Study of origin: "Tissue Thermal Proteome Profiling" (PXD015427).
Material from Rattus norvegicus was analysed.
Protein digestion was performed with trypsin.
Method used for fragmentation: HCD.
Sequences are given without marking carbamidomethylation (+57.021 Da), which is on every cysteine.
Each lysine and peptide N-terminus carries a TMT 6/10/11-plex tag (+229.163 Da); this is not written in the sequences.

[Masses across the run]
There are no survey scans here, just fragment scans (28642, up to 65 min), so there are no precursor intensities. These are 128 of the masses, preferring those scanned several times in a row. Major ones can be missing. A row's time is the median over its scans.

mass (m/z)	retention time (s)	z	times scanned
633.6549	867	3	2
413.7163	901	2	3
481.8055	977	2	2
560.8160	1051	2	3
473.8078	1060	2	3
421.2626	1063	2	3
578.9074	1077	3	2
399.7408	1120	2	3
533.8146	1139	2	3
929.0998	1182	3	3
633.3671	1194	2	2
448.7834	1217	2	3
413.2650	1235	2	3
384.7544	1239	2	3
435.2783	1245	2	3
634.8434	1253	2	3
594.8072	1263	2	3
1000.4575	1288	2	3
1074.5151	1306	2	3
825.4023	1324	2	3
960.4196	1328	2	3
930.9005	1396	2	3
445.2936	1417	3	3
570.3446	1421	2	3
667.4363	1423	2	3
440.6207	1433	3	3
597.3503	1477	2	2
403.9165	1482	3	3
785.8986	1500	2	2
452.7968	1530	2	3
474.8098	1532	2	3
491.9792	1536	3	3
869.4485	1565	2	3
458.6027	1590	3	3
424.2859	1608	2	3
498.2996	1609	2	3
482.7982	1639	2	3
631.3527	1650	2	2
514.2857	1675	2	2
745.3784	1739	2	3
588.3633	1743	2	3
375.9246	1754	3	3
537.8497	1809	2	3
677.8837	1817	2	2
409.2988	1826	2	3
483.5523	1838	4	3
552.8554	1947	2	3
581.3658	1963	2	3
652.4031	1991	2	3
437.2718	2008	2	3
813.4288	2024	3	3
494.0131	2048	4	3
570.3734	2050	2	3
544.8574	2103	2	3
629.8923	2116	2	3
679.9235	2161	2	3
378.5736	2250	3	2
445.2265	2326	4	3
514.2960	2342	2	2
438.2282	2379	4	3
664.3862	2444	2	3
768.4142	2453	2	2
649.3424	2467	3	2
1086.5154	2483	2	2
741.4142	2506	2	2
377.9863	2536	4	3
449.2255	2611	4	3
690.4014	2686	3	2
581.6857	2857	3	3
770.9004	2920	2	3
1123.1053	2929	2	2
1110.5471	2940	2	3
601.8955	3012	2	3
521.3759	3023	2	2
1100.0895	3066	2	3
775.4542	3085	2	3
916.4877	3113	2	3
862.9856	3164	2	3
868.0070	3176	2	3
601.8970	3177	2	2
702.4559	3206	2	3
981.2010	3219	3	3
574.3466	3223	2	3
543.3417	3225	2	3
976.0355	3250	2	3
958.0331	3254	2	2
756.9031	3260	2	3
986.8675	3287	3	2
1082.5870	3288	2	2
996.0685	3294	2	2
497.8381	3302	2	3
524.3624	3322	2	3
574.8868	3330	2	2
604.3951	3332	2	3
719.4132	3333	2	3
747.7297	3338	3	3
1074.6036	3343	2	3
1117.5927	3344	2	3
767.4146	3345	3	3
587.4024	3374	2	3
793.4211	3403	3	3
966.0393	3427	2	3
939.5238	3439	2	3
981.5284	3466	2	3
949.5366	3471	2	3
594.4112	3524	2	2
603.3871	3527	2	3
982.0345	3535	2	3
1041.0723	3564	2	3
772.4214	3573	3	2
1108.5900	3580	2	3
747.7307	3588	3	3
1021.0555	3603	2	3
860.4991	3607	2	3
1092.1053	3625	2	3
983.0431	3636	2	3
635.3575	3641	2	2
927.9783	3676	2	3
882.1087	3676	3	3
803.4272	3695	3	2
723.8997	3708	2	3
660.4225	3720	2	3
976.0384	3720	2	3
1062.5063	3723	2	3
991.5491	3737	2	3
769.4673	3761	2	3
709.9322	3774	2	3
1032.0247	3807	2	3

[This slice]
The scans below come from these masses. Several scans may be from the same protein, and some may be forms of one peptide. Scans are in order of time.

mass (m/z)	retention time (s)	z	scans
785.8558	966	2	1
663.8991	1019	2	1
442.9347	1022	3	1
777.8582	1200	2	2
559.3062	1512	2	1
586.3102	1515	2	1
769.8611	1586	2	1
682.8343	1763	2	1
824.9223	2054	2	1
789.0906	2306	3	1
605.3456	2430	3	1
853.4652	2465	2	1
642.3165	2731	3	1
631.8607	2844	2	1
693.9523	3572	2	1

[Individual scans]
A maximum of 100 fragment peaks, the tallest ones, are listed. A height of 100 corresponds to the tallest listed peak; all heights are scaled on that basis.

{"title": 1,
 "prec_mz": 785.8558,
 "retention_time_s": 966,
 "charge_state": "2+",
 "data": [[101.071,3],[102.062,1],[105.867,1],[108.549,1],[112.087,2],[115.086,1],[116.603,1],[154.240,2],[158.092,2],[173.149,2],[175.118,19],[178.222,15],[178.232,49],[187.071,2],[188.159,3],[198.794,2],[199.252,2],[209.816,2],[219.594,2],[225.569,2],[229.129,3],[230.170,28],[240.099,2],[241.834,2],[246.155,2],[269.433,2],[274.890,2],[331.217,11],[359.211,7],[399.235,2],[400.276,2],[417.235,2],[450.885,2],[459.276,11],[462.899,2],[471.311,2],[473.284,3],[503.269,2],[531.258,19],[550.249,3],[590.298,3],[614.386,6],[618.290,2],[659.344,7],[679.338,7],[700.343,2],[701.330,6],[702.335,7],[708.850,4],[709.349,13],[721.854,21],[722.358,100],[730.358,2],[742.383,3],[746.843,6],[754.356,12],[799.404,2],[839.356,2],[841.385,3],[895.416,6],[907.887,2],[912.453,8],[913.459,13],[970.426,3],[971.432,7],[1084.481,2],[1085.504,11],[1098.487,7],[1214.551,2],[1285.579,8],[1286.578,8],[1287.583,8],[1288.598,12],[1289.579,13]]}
Putative IDs: {"EGDSM(+15.99)M(+15.99)GEQVAR": 0.90}
From: Prostaglandin reductase 1 (Ptgr1, P97584)
What each peak is: 101.07 immonium Q; 112.09 immonium R-NH3; 158.09 y1-NH3; 175.12 y1; 229.13 y2-NH3; 230.17 intact tag; 246.16 y2; 331.22 a1; 359.21 b1; 473.28 y4; 531.26 b3; 590.30 a4; 618.29 b4; 659.34 y6; 701.33 b5-CH4SO; 742.38 y7-CH4SO

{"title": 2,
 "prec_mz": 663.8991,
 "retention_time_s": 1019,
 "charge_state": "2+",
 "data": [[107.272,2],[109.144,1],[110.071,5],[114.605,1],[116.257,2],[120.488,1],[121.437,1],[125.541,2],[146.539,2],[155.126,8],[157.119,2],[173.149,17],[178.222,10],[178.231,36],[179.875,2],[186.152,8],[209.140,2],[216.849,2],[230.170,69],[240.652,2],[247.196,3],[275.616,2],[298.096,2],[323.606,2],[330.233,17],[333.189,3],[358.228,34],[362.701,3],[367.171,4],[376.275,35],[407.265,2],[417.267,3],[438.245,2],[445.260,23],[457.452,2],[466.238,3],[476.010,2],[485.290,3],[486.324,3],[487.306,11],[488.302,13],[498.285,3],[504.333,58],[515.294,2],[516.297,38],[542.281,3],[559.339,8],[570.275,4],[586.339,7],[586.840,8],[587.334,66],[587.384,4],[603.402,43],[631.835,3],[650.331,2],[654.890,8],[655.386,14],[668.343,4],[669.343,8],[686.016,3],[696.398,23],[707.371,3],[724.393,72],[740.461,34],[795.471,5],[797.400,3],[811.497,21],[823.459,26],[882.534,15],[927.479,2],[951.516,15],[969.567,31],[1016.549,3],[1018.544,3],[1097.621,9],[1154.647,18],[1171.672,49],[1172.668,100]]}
Putative IDs: {"QSAAHVQK": 0.99}
From: Protein-lysine N-methyltransferase SMYD4 (Smyd4, D4AEC7)
What each peak is: 110.07 immonium H; 230.17 intact tag; 330.23 a1; 358.23 b1; 362.70 b5(2+); 367.17 internal SAAH; 376.28 y1; 417.27 a2; 445.26 b2; 485.29 y7(2+); 486.32 y2-H2O; 487.31 y2-NH3; 488.30 a3; 498.29 b3-H2O; 504.33 y2; 516.30 b3; 559.34 a4; 587.33 b4; 603.40 y3; 654.89 parent-H2O(2+); 655.39 parent-NH3(2+); 696.40 a5; 707.37 b5-NH3; 724.39 b5; 740.46 y4; 795.47 a6; 811.50 y5; 823.46 b6; 882.53 y6; 951.52 b7; 969.57 y7

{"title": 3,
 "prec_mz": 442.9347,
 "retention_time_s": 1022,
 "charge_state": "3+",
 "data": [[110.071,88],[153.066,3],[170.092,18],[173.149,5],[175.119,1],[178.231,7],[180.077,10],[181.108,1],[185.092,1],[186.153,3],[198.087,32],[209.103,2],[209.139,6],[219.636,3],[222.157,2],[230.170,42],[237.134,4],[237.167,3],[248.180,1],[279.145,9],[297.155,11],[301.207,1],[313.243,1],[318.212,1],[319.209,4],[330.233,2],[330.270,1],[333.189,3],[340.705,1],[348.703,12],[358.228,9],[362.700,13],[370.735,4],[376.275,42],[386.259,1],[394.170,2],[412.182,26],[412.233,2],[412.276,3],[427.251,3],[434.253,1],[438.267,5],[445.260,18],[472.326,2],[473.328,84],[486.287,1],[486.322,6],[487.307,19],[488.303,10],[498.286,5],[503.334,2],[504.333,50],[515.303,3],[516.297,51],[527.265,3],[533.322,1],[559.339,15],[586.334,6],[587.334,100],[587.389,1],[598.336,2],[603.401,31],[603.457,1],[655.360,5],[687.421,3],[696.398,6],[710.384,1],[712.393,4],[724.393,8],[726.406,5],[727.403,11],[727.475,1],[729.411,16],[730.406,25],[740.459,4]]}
The same neutral mass as scan 2, at another charge and at about the same time. The peaks in common include scan 2's b3, b4, b5, b5(2+), y1, y2, y3 and y4.
Putative IDs: {"QSAAHVQK": 0.99}
From: Protein-lysine N-methyltransferase SMYD4 (Smyd4, D4AEC7)
What each peak is: 110.07 immonium H; 181.11 internal AH-CO; 209.10 internal AH; 209.14 internal HV-CO; 230.17 intact tag; 237.13 internal HV; 330.23 a1; 358.23 b1; 362.70 b5(2+); 370.74 y4(2+); 376.28 y1; 412.23 b6(2+); 427.25 b2-H2O; 445.26 b2; 486.32 y2-H2O; 487.31 y2-NH3; 488.30 a3; 498.29 b3-H2O; 504.33 y2; 516.30 b3; 559.34 a4; 587.33 b4; 603.40 y3; 696.40 a5; 724.39 b5; 740.46 y4

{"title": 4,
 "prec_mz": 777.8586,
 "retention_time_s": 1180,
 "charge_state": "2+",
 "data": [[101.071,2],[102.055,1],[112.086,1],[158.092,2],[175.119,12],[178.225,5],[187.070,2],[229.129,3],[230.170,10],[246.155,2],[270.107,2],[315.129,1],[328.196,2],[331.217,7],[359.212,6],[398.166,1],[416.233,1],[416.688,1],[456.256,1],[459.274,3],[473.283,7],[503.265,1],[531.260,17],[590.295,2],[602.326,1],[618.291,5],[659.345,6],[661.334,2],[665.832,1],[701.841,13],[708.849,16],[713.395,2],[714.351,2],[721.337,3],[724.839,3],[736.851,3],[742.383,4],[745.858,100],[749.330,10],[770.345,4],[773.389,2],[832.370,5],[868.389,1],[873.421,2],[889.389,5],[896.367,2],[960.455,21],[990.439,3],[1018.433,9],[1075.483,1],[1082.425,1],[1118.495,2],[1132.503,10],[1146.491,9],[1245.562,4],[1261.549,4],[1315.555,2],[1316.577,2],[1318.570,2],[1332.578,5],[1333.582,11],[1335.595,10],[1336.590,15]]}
Relative to scan 1, this peptide measures about 15.99 Da lighter. Recurring here: scan 1's b1, b3, b4, y1, y2, y4 and y6.
Putative IDs: {"EGDSMM(+15.99)GEQVAR": 0.90, "EGDSM(+15.99)MGEQVAR": 0.05}
From: Prostaglandin reductase 1 (Ptgr1, P97584)
What each peak is for the leading candidate: 101.07 immonium Q; 102.06 immonium E; 112.09 immonium R-NH3; 158.09 y1-NH3; 175.12 y1; 229.13 y2-NH3; 230.17 intact tag; 246.16 y2; 315.13 internal GEQ; 328.20 y3-NH3; 331.22 a1; 359.21 b1; 416.23 b2; 456.26 y4-NH3; 473.28 y4; 503.27 a3; 531.26 b3; 590.30 a4; 602.33 y5; 618.29 b4; 659.35 y6; 721.34 a5; 742.38 y7-CH4SO; 745.86 parent-CH4SO(2+); 749.33 b5; 832.37 b6-CH4SO; 873.42 y8-CH4SO; 889.39 b7-CH4SO; 896.37 b6; 960.46 y9-CH4SO; 1018.43 b8-CH4SO; 1075.48 y10-CH4SO; 1082.43 b8; 1132.50 y11-CH4SO; 1146.49 b9-CH4SO; 1245.56 b10-CH4SO

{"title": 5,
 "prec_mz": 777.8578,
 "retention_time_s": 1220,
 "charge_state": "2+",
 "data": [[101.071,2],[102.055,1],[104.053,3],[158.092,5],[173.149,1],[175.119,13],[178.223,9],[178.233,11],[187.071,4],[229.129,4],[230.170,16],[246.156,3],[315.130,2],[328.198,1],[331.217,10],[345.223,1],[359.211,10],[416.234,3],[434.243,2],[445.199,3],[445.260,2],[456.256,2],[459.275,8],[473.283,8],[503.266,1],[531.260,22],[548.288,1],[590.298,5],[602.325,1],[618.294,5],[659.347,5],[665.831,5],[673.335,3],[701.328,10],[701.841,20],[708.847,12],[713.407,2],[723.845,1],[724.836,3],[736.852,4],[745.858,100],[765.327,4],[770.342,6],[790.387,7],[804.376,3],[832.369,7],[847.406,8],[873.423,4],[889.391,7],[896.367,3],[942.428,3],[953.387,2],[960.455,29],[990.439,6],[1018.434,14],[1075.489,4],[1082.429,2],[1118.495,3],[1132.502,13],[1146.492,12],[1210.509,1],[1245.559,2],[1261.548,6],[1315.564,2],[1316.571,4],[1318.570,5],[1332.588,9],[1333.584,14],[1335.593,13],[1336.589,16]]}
Same precursor as scan 4. A modification may sit on another residue here, which would move the fragments between the two sites. Recurring here: scan 4's b4, b6, b8, y1, y2, y4, y5 and y6.
Putative IDs: {"EGDSM(+15.99)MGEQVAR": 0.99}
From: Prostaglandin reductase 1 (Ptgr1, P97584)
What each peak is: 101.07 immonium Q; 102.06 immonium E; 104.05 immonium M; 158.09 y1-NH3; 175.12 y1; 229.13 y2-NH3; 230.17 intact tag; 246.16 y2; 315.13 internal GEQ; 328.20 y3-NH3; 331.22 a1; 345.22 y3; 359.21 b1; 416.23 b2; 456.26 y4-NH3; 473.28 y4; 503.27 a3; 531.26 b3; 590.30 a4; 602.33 y5; 618.29 b4; 659.35 y6; 701.33 b5-CH4SO; 745.86 parent-CH4SO(2+); 765.33 b5; 790.39 y7; 832.37 b6-CH4SO; 873.42 y8-CH4SO; 889.39 b7-CH4SO; 896.37 b6; 953.39 b7; 960.46 y9-CH4SO; 1018.43 b8-CH4SO; 1075.49 y10-CH4SO; 1082.43 b8; 1132.50 y11-CH4SO; 1146.49 b9-CH4SO; 1245.56 b10-CH4SO

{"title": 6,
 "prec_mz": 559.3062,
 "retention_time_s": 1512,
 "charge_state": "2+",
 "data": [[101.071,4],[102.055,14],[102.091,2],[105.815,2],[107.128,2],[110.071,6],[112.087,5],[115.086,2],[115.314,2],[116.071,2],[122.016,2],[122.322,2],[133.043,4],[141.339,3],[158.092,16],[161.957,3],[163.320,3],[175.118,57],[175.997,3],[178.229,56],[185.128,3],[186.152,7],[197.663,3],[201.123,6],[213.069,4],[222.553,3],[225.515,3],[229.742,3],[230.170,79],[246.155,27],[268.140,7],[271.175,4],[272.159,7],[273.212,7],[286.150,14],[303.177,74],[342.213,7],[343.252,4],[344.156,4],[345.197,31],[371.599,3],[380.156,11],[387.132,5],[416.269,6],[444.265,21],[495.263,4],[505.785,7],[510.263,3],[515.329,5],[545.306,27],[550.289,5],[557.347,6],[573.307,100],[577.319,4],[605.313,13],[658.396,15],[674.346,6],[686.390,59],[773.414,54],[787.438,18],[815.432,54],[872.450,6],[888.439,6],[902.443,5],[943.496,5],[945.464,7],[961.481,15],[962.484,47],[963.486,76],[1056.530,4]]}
Putative IDs: {"DVELEQR": 0.95}
From: DOP1 leucine zipper like protein A (Dop1a, D4A0Y2)
What each peak is: 101.07 immonium Q; 102.06 immonium E; 112.09 immonium R-NH3; 158.09 y1-NH3; 175.12 y1; 230.17 intact tag; 286.15 y2-NH3; 303.18 y2; 345.20 b1; 416.27 a2; 444.27 b2; 545.31 y4; 573.31 b3; 658.40 a4; 674.35 y5; 686.39 b4; 773.41 y6; 787.44 a5; 815.43 b5; 943.50 b6

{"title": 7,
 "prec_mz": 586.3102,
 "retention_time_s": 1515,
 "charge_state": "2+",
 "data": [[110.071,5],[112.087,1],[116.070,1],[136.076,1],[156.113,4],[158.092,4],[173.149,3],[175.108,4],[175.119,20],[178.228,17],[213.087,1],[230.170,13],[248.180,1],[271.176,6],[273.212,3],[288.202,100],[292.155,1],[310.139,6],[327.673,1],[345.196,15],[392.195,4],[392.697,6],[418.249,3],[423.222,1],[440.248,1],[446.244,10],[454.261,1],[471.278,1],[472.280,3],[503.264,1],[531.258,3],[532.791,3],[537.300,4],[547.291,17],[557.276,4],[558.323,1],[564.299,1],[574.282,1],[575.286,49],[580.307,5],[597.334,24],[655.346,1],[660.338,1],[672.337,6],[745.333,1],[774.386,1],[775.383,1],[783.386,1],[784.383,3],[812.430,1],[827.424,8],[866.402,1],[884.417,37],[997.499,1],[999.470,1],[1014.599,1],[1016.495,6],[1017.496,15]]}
Putative IDs: {"DTEPPDLR": 0.99}
From: WD repeat-containing protein 19 (Wdr19, F1LV01)
What each peak is: 112.09 immonium R-NH3; 158.09 y1-NH3; 175.12 y1; 213.09 internal PD; 230.17 intact tag; 271.18 y2-NH3; 288.20 y2; 310.14 internal PPD; 345.20 b1; 418.25 a2; 423.22 internal PPDL; 446.24 b2; 547.29 a3; 557.28 b3-H2O; 575.29 b3; 580.31 y5-NH3; 597.33 y5; 672.34 b4; 827.42 y7; 866.40 b6-H2O; 884.42 b6; 997.50 b7

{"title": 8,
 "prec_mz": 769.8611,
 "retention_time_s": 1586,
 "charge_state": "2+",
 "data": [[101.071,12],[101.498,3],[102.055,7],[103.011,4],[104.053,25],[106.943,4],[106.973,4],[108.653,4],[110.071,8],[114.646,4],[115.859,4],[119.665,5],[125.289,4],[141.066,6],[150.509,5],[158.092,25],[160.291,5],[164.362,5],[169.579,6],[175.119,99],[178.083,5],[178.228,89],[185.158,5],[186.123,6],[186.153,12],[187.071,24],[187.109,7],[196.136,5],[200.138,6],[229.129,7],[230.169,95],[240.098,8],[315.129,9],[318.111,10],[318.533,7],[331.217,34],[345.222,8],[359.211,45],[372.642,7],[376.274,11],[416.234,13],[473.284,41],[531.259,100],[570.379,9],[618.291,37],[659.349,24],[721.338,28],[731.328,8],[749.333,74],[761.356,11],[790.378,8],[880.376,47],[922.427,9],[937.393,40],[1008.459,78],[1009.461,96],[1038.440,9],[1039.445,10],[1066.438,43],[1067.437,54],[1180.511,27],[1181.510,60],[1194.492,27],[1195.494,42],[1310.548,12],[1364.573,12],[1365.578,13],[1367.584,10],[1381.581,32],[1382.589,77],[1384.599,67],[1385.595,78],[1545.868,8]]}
Against scan 5, the neutral mass is about 15.99 Da lighter. The peaks in common include that scan's b2, b3, b4, y1, y3, y4, y6 and y7. Moved by the same mass: that scan's b5 to 749.33, b6 to 880.38, b7 to 937.39, b8 to 1066.44.
Putative IDs: {"EGDSMMGEQVAR": 0.99}
From: Prostaglandin reductase 1 (Ptgr1, P97584)
What each peak is: 101.07 immonium Q; 102.06 immonium E; 104.05 immonium M; 158.09 y1-NH3; 175.12 y1; 187.07 internal GE; 229.13 y2-NH3; 230.17 intact tag; 315.13 internal GEQ; 318.11 internal MGE; 331.22 a1; 345.22 y3; 359.21 b1; 416.23 b2; 473.28 y4; 531.26 b3; 618.29 b4; 659.35 y6; 721.34 a5; 731.33 b5-H2O; 749.33 b5; 761.36 parent-NH3(2+); 790.38 y7; 880.38 b6; 937.39 b7; 1008.46 y9; 1009.46 y9 13C; 1038.44 a8; 1039.45 a8 13C; 1066.44 b8; 1067.44 b8 13C; 1180.51 y11; 1194.49 b9

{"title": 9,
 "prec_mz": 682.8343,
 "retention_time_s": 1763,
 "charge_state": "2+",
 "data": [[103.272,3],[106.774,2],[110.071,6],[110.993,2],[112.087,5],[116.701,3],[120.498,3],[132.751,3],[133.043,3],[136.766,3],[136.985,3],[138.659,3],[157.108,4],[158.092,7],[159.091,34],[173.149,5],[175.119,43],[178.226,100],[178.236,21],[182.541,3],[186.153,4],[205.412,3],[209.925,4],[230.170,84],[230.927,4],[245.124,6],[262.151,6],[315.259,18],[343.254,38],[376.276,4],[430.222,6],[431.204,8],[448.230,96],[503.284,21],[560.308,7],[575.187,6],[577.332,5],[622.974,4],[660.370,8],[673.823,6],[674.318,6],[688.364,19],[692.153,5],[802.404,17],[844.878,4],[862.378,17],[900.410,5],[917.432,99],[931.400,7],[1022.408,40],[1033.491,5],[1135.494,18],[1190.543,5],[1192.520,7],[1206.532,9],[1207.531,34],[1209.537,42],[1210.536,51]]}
Putative IDs: {"LCGQNDWSR": 0.99}
From: Insulin-like peptide INSL6 (Insl6, Q9WV41)
What each peak is: 112.09 immonium R-NH3; 133.04 immonium C(cam); 157.11 y1-H2O; 158.09 y1-NH3; 159.09 immonium W; 175.12 y1; 230.17 intact tag; 245.12 y2-NH3; 262.15 y2; 315.26 a1; 343.25 b1; 430.22 y3-H2O; 431.20 y3-NH3; 448.23 y3; 503.28 b2; 560.31 b3; 660.37 a4; 673.82 parent-H2O(2+); 674.32 parent-NH3(2+); 688.36 b4; 802.40 b5; 862.38 y7; 900.41 b6-NH3; 917.43 b6; 1022.41 y8; 1190.54 b8

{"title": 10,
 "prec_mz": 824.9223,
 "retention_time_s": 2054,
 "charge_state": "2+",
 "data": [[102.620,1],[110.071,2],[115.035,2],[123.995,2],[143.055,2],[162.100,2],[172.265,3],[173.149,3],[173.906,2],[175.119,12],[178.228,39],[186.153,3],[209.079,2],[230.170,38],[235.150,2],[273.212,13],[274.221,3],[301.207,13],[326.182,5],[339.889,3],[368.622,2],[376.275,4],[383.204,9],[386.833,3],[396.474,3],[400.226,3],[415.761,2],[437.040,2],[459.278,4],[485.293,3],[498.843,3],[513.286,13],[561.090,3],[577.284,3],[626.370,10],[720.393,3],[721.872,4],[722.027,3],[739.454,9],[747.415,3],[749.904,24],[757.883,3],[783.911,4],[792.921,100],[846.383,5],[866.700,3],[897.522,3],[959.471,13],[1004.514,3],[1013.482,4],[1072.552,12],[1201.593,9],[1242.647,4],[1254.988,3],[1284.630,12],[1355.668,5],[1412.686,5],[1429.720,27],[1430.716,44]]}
Putative IDs: {"AM(+15.99)ELLSACQGPAR": 0.99}
From: a variant or close relative of Glycylpeptide N-tetradecanoyltransferase 1 (Nmt1, Q8K1Q0)
What each peak is: 175.12 y1; 230.17 intact tag; 273.21 a1; 301.21 b1; 326.18 y3-NH3; 383.20 y4-NH3; 400.23 y4; 513.29 b3-CH4SO; 577.28 b3; 626.37 b4-CH4SO; 739.45 b5-CH4SO; 792.92 parent-CH4SO(2+); 846.38 y8; 897.52 b7-CH4SO; 959.47 y9; 1072.55 y10; 1201.59 y11; 1284.63 y12-CH4SO

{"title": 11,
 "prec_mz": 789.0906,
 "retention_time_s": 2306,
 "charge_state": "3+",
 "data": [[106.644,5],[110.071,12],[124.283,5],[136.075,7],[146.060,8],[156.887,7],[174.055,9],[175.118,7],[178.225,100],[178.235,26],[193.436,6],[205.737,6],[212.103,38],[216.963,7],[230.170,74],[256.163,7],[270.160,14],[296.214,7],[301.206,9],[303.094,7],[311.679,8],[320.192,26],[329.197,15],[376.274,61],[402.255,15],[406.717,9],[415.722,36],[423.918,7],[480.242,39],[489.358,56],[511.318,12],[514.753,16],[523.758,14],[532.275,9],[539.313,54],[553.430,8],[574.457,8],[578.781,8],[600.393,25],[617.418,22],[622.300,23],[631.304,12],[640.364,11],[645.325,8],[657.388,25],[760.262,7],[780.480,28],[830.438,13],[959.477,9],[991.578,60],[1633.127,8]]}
Putative IDs: {"ATHTW(+3.99)ESQSLPNYQLK": 0.90}
From: Insulin-like peptide INSL6 (Insl6, Q9WV41)
What each peak is: 110.07 immonium H; 136.08 immonium Y; 212.10 internal PN; 230.17 intact tag; 270.16 b3(2+); 301.21 b1; 311.68 b4-H2O(2+); 376.27 y1; 402.26 b2; 406.72 b5-H2O(2+); 415.72 b5(2+); 480.24 b6(2+); 489.36 y2; 511.32 a3; 514.75 b7-H2O(2+); 523.76 b7(2+); 539.31 b3; 578.78 b8-H2O(2+); 600.39 y3-NH3; 617.42 y3; 622.30 b9-H2O(2+); 631.30 b9(2+); 640.36 b4; 780.48 y4; 830.44 b5; 959.48 b6; 991.58 y6

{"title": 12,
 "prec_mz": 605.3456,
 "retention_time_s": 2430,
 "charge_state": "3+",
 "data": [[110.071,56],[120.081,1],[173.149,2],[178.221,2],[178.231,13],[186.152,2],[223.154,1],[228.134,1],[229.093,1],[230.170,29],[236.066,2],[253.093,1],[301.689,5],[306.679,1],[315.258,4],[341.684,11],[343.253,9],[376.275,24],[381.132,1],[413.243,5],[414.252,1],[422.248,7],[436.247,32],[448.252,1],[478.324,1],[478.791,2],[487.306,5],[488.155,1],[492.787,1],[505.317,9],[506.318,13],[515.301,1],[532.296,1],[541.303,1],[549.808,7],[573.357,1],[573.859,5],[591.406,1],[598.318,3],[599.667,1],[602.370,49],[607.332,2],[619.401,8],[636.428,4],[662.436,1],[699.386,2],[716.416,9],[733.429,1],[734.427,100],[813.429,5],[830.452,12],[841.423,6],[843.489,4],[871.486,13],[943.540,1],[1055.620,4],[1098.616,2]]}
Putative IDs: {"IYLDHLNNPEK": 0.99}
From: WD repeat-containing protein 19 (Wdr19, F1LV01)
What each peak is: 110.07 immonium H; 228.13 internal LN; 229.09 internal NN; 230.17 intact tag; 253.09 internal DH; 301.69 y3(2+); 315.26 a1; 343.25 b1; 376.28 y1; 436.25 b5(2+); 478.32 a2; 487.31 y2-H2O; 492.79 b6(2+); 505.32 y2; 506.32 b2; 549.81 b7(2+); 591.41 a3; 598.32 y8(2+); 599.67 parent-NH3(3+); 602.37 y3; 619.40 b3; 699.39 y4-NH3; 716.42 y4; 734.43 b4; 813.43 y5-NH3; 830.45 y5; 843.49 a5; 871.49 b5; 943.54 y6; 1098.62 b7

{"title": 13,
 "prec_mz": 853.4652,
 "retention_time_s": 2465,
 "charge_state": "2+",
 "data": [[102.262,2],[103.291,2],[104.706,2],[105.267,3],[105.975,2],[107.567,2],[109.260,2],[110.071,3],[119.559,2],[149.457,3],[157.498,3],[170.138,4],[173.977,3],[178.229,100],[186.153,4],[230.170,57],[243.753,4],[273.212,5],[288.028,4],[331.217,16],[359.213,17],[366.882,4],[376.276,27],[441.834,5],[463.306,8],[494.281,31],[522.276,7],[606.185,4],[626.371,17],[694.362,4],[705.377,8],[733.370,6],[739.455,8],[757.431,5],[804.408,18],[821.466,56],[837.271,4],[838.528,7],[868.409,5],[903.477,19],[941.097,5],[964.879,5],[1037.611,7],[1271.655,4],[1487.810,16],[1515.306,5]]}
Putative IDs: {"EYM(+15.99)GAAVLYSK": 0.99}
From: Protein-lysine N-methyltransferase SMYD4 (Smyd4, D4AEC7)
What each peak is: 230.17 intact tag; 331.22 a1; 359.21 b1; 376.28 y1; 463.31 y2; 494.28 a2; 522.28 b2; 626.37 y3; 733.37 b5-CH4SO; 739.46 y4; 804.41 b6-CH4SO; 821.47 parent-CH4SO(2+); 838.53 y5; 868.41 b6; 903.48 b7-CH4SO; 1037.61 y8

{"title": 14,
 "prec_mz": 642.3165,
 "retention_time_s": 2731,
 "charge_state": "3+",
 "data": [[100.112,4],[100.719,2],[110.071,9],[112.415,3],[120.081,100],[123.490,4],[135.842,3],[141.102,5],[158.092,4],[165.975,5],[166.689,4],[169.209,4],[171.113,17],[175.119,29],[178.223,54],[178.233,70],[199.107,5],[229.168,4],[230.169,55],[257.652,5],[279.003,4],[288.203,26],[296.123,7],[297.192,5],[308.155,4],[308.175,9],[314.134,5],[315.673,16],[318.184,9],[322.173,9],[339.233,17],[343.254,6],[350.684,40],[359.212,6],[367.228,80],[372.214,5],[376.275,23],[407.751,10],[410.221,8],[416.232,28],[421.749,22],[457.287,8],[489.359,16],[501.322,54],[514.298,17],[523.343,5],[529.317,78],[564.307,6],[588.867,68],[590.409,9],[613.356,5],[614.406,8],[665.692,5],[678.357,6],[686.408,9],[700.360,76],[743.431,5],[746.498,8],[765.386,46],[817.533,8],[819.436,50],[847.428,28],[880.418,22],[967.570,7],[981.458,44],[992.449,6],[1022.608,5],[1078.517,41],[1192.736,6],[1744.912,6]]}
Putative IDs: {"HFEGFPTDSNFELR": 0.99}
From: Prostaglandin reductase 1 (Ptgr1, P97584)
What each peak is: 110.07 immonium H; 120.08 immonium F; 158.09 y1-NH3; 171.11 internal PT-CO; 175.12 y1; 199.11 internal PT; 230.17 intact tag; 257.65 b2(2+); 288.20 y2; 296.12 internal PTD-H2O; 314.13 internal PTD; 322.17 b3(2+); 339.23 a1; 350.68 b4(2+); 367.23 b1; 514.30 b2; 564.31 y4; 678.36 y5; 700.36 b4; 765.39 y6; 819.44 a5; 847.43 b5; 880.42 y7; 981.46 y8; 1078.52 y9

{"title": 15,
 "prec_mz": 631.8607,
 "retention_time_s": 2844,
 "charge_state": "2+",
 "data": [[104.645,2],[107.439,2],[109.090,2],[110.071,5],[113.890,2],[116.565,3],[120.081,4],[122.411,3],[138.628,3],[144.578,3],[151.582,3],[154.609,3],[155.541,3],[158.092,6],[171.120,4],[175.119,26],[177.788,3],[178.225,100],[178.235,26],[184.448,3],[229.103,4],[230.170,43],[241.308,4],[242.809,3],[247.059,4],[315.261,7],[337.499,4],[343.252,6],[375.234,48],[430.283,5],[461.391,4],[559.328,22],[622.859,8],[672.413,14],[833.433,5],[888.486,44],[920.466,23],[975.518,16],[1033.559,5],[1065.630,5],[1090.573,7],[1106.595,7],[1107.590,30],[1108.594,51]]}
Putative IDs: {"LSELTDSLR": 0.99}
From: DOP1 leucine zipper like protein A (Dop1a, D4A0Y2)
What each peak is: 158.09 y1-NH3; 175.12 y1; 230.17 intact tag; 315.26 a1; 343.25 b1; 375.23 y3; 430.28 b2; 559.33 b3; 622.86 parent-H2O(2+); 672.41 b4; 833.43 y7; 888.49 b6; 920.47 y8; 975.52 b7

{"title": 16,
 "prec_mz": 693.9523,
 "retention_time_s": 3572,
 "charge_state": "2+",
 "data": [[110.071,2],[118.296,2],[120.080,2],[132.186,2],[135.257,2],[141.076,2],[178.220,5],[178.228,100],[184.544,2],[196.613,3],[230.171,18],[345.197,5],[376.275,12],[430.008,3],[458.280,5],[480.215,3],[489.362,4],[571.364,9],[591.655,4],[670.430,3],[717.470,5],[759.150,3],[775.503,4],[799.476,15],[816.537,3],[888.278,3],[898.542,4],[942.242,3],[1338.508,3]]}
Putative IDs: {"DLLVEVIK": 0.99}
From: Insulin-like peptide INSL6 (Insl6, Q9WV41)
What each peak is: 230.17 intact tag; 345.20 b1; 376.28 y1; 458.28 b2; 489.36 y2; 571.36 b3; 670.43 b4; 717.47 y4; 799.48 b5; 816.54 y5; 898.54 b6

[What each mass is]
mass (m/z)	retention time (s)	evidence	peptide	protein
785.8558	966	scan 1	EGDSM(+15.99)M(+15.99)GEQVAR	Ptgr1
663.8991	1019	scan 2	QSAAHVQK	Smyd4
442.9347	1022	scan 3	QSAAHVQK	Smyd4
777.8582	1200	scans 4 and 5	EGDSM(+15.99)MGEQVAR	Ptgr1
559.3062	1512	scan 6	DVELEQR	Dop1a
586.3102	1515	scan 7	DTEPPDLR	Wdr19
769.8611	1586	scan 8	EGDSMMGEQVAR	Ptgr1
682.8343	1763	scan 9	LCGQNDWSR	Insl6
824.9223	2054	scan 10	AM(+15.99)ELLSACQGPAR	a variant or close relative of Nmt1
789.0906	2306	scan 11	ATHTW(+3.99)ESQSLPNYQLK	Insl6
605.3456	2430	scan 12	IYLDHLNNPEK	Wdr19
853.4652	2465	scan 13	EYM(+15.99)GAAVLYSK	Smyd4
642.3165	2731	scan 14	HFEGFPTDSNFELR	Ptgr1
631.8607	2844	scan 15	LSELTDSLR	Dop1a
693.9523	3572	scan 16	DLLVEVIK	Insl6

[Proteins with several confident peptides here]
- Scans 1, 4, 5, 8 and 14: 2 peptides of Prostaglandin reductase 1 (Ptgr1, P97584). These scans cover residues 12-25 and 59-70 of its 329 residues.
- Scans 2, 3 and 13: 2 peptides of Protein-lysine N-methyltransferase SMYD4 (Smyd4, D4AEC7). These scans cover residues 83-93 and 714-721 of its 801 residues.
- Scans 6 and 15: 2 peptides of DOP1 leucine zipper like protein A (Dop1a, D4A0Y2). These scans cover residues 516-524 and 2155-2161 of its 2469 residues.
- Scans 7 and 12: 2 peptides of WD repeat-containing protein 19 (Wdr19, F1LV01). These scans cover residues 643-650 and 930-940 of its 1341 residues.
- Scans 9, 11 and 16: 3 peptides of Insulin-like peptide INSL6 (Insl6, Q9WV41). These scans cover residues 36-52 and 97-112 of its 188 residues.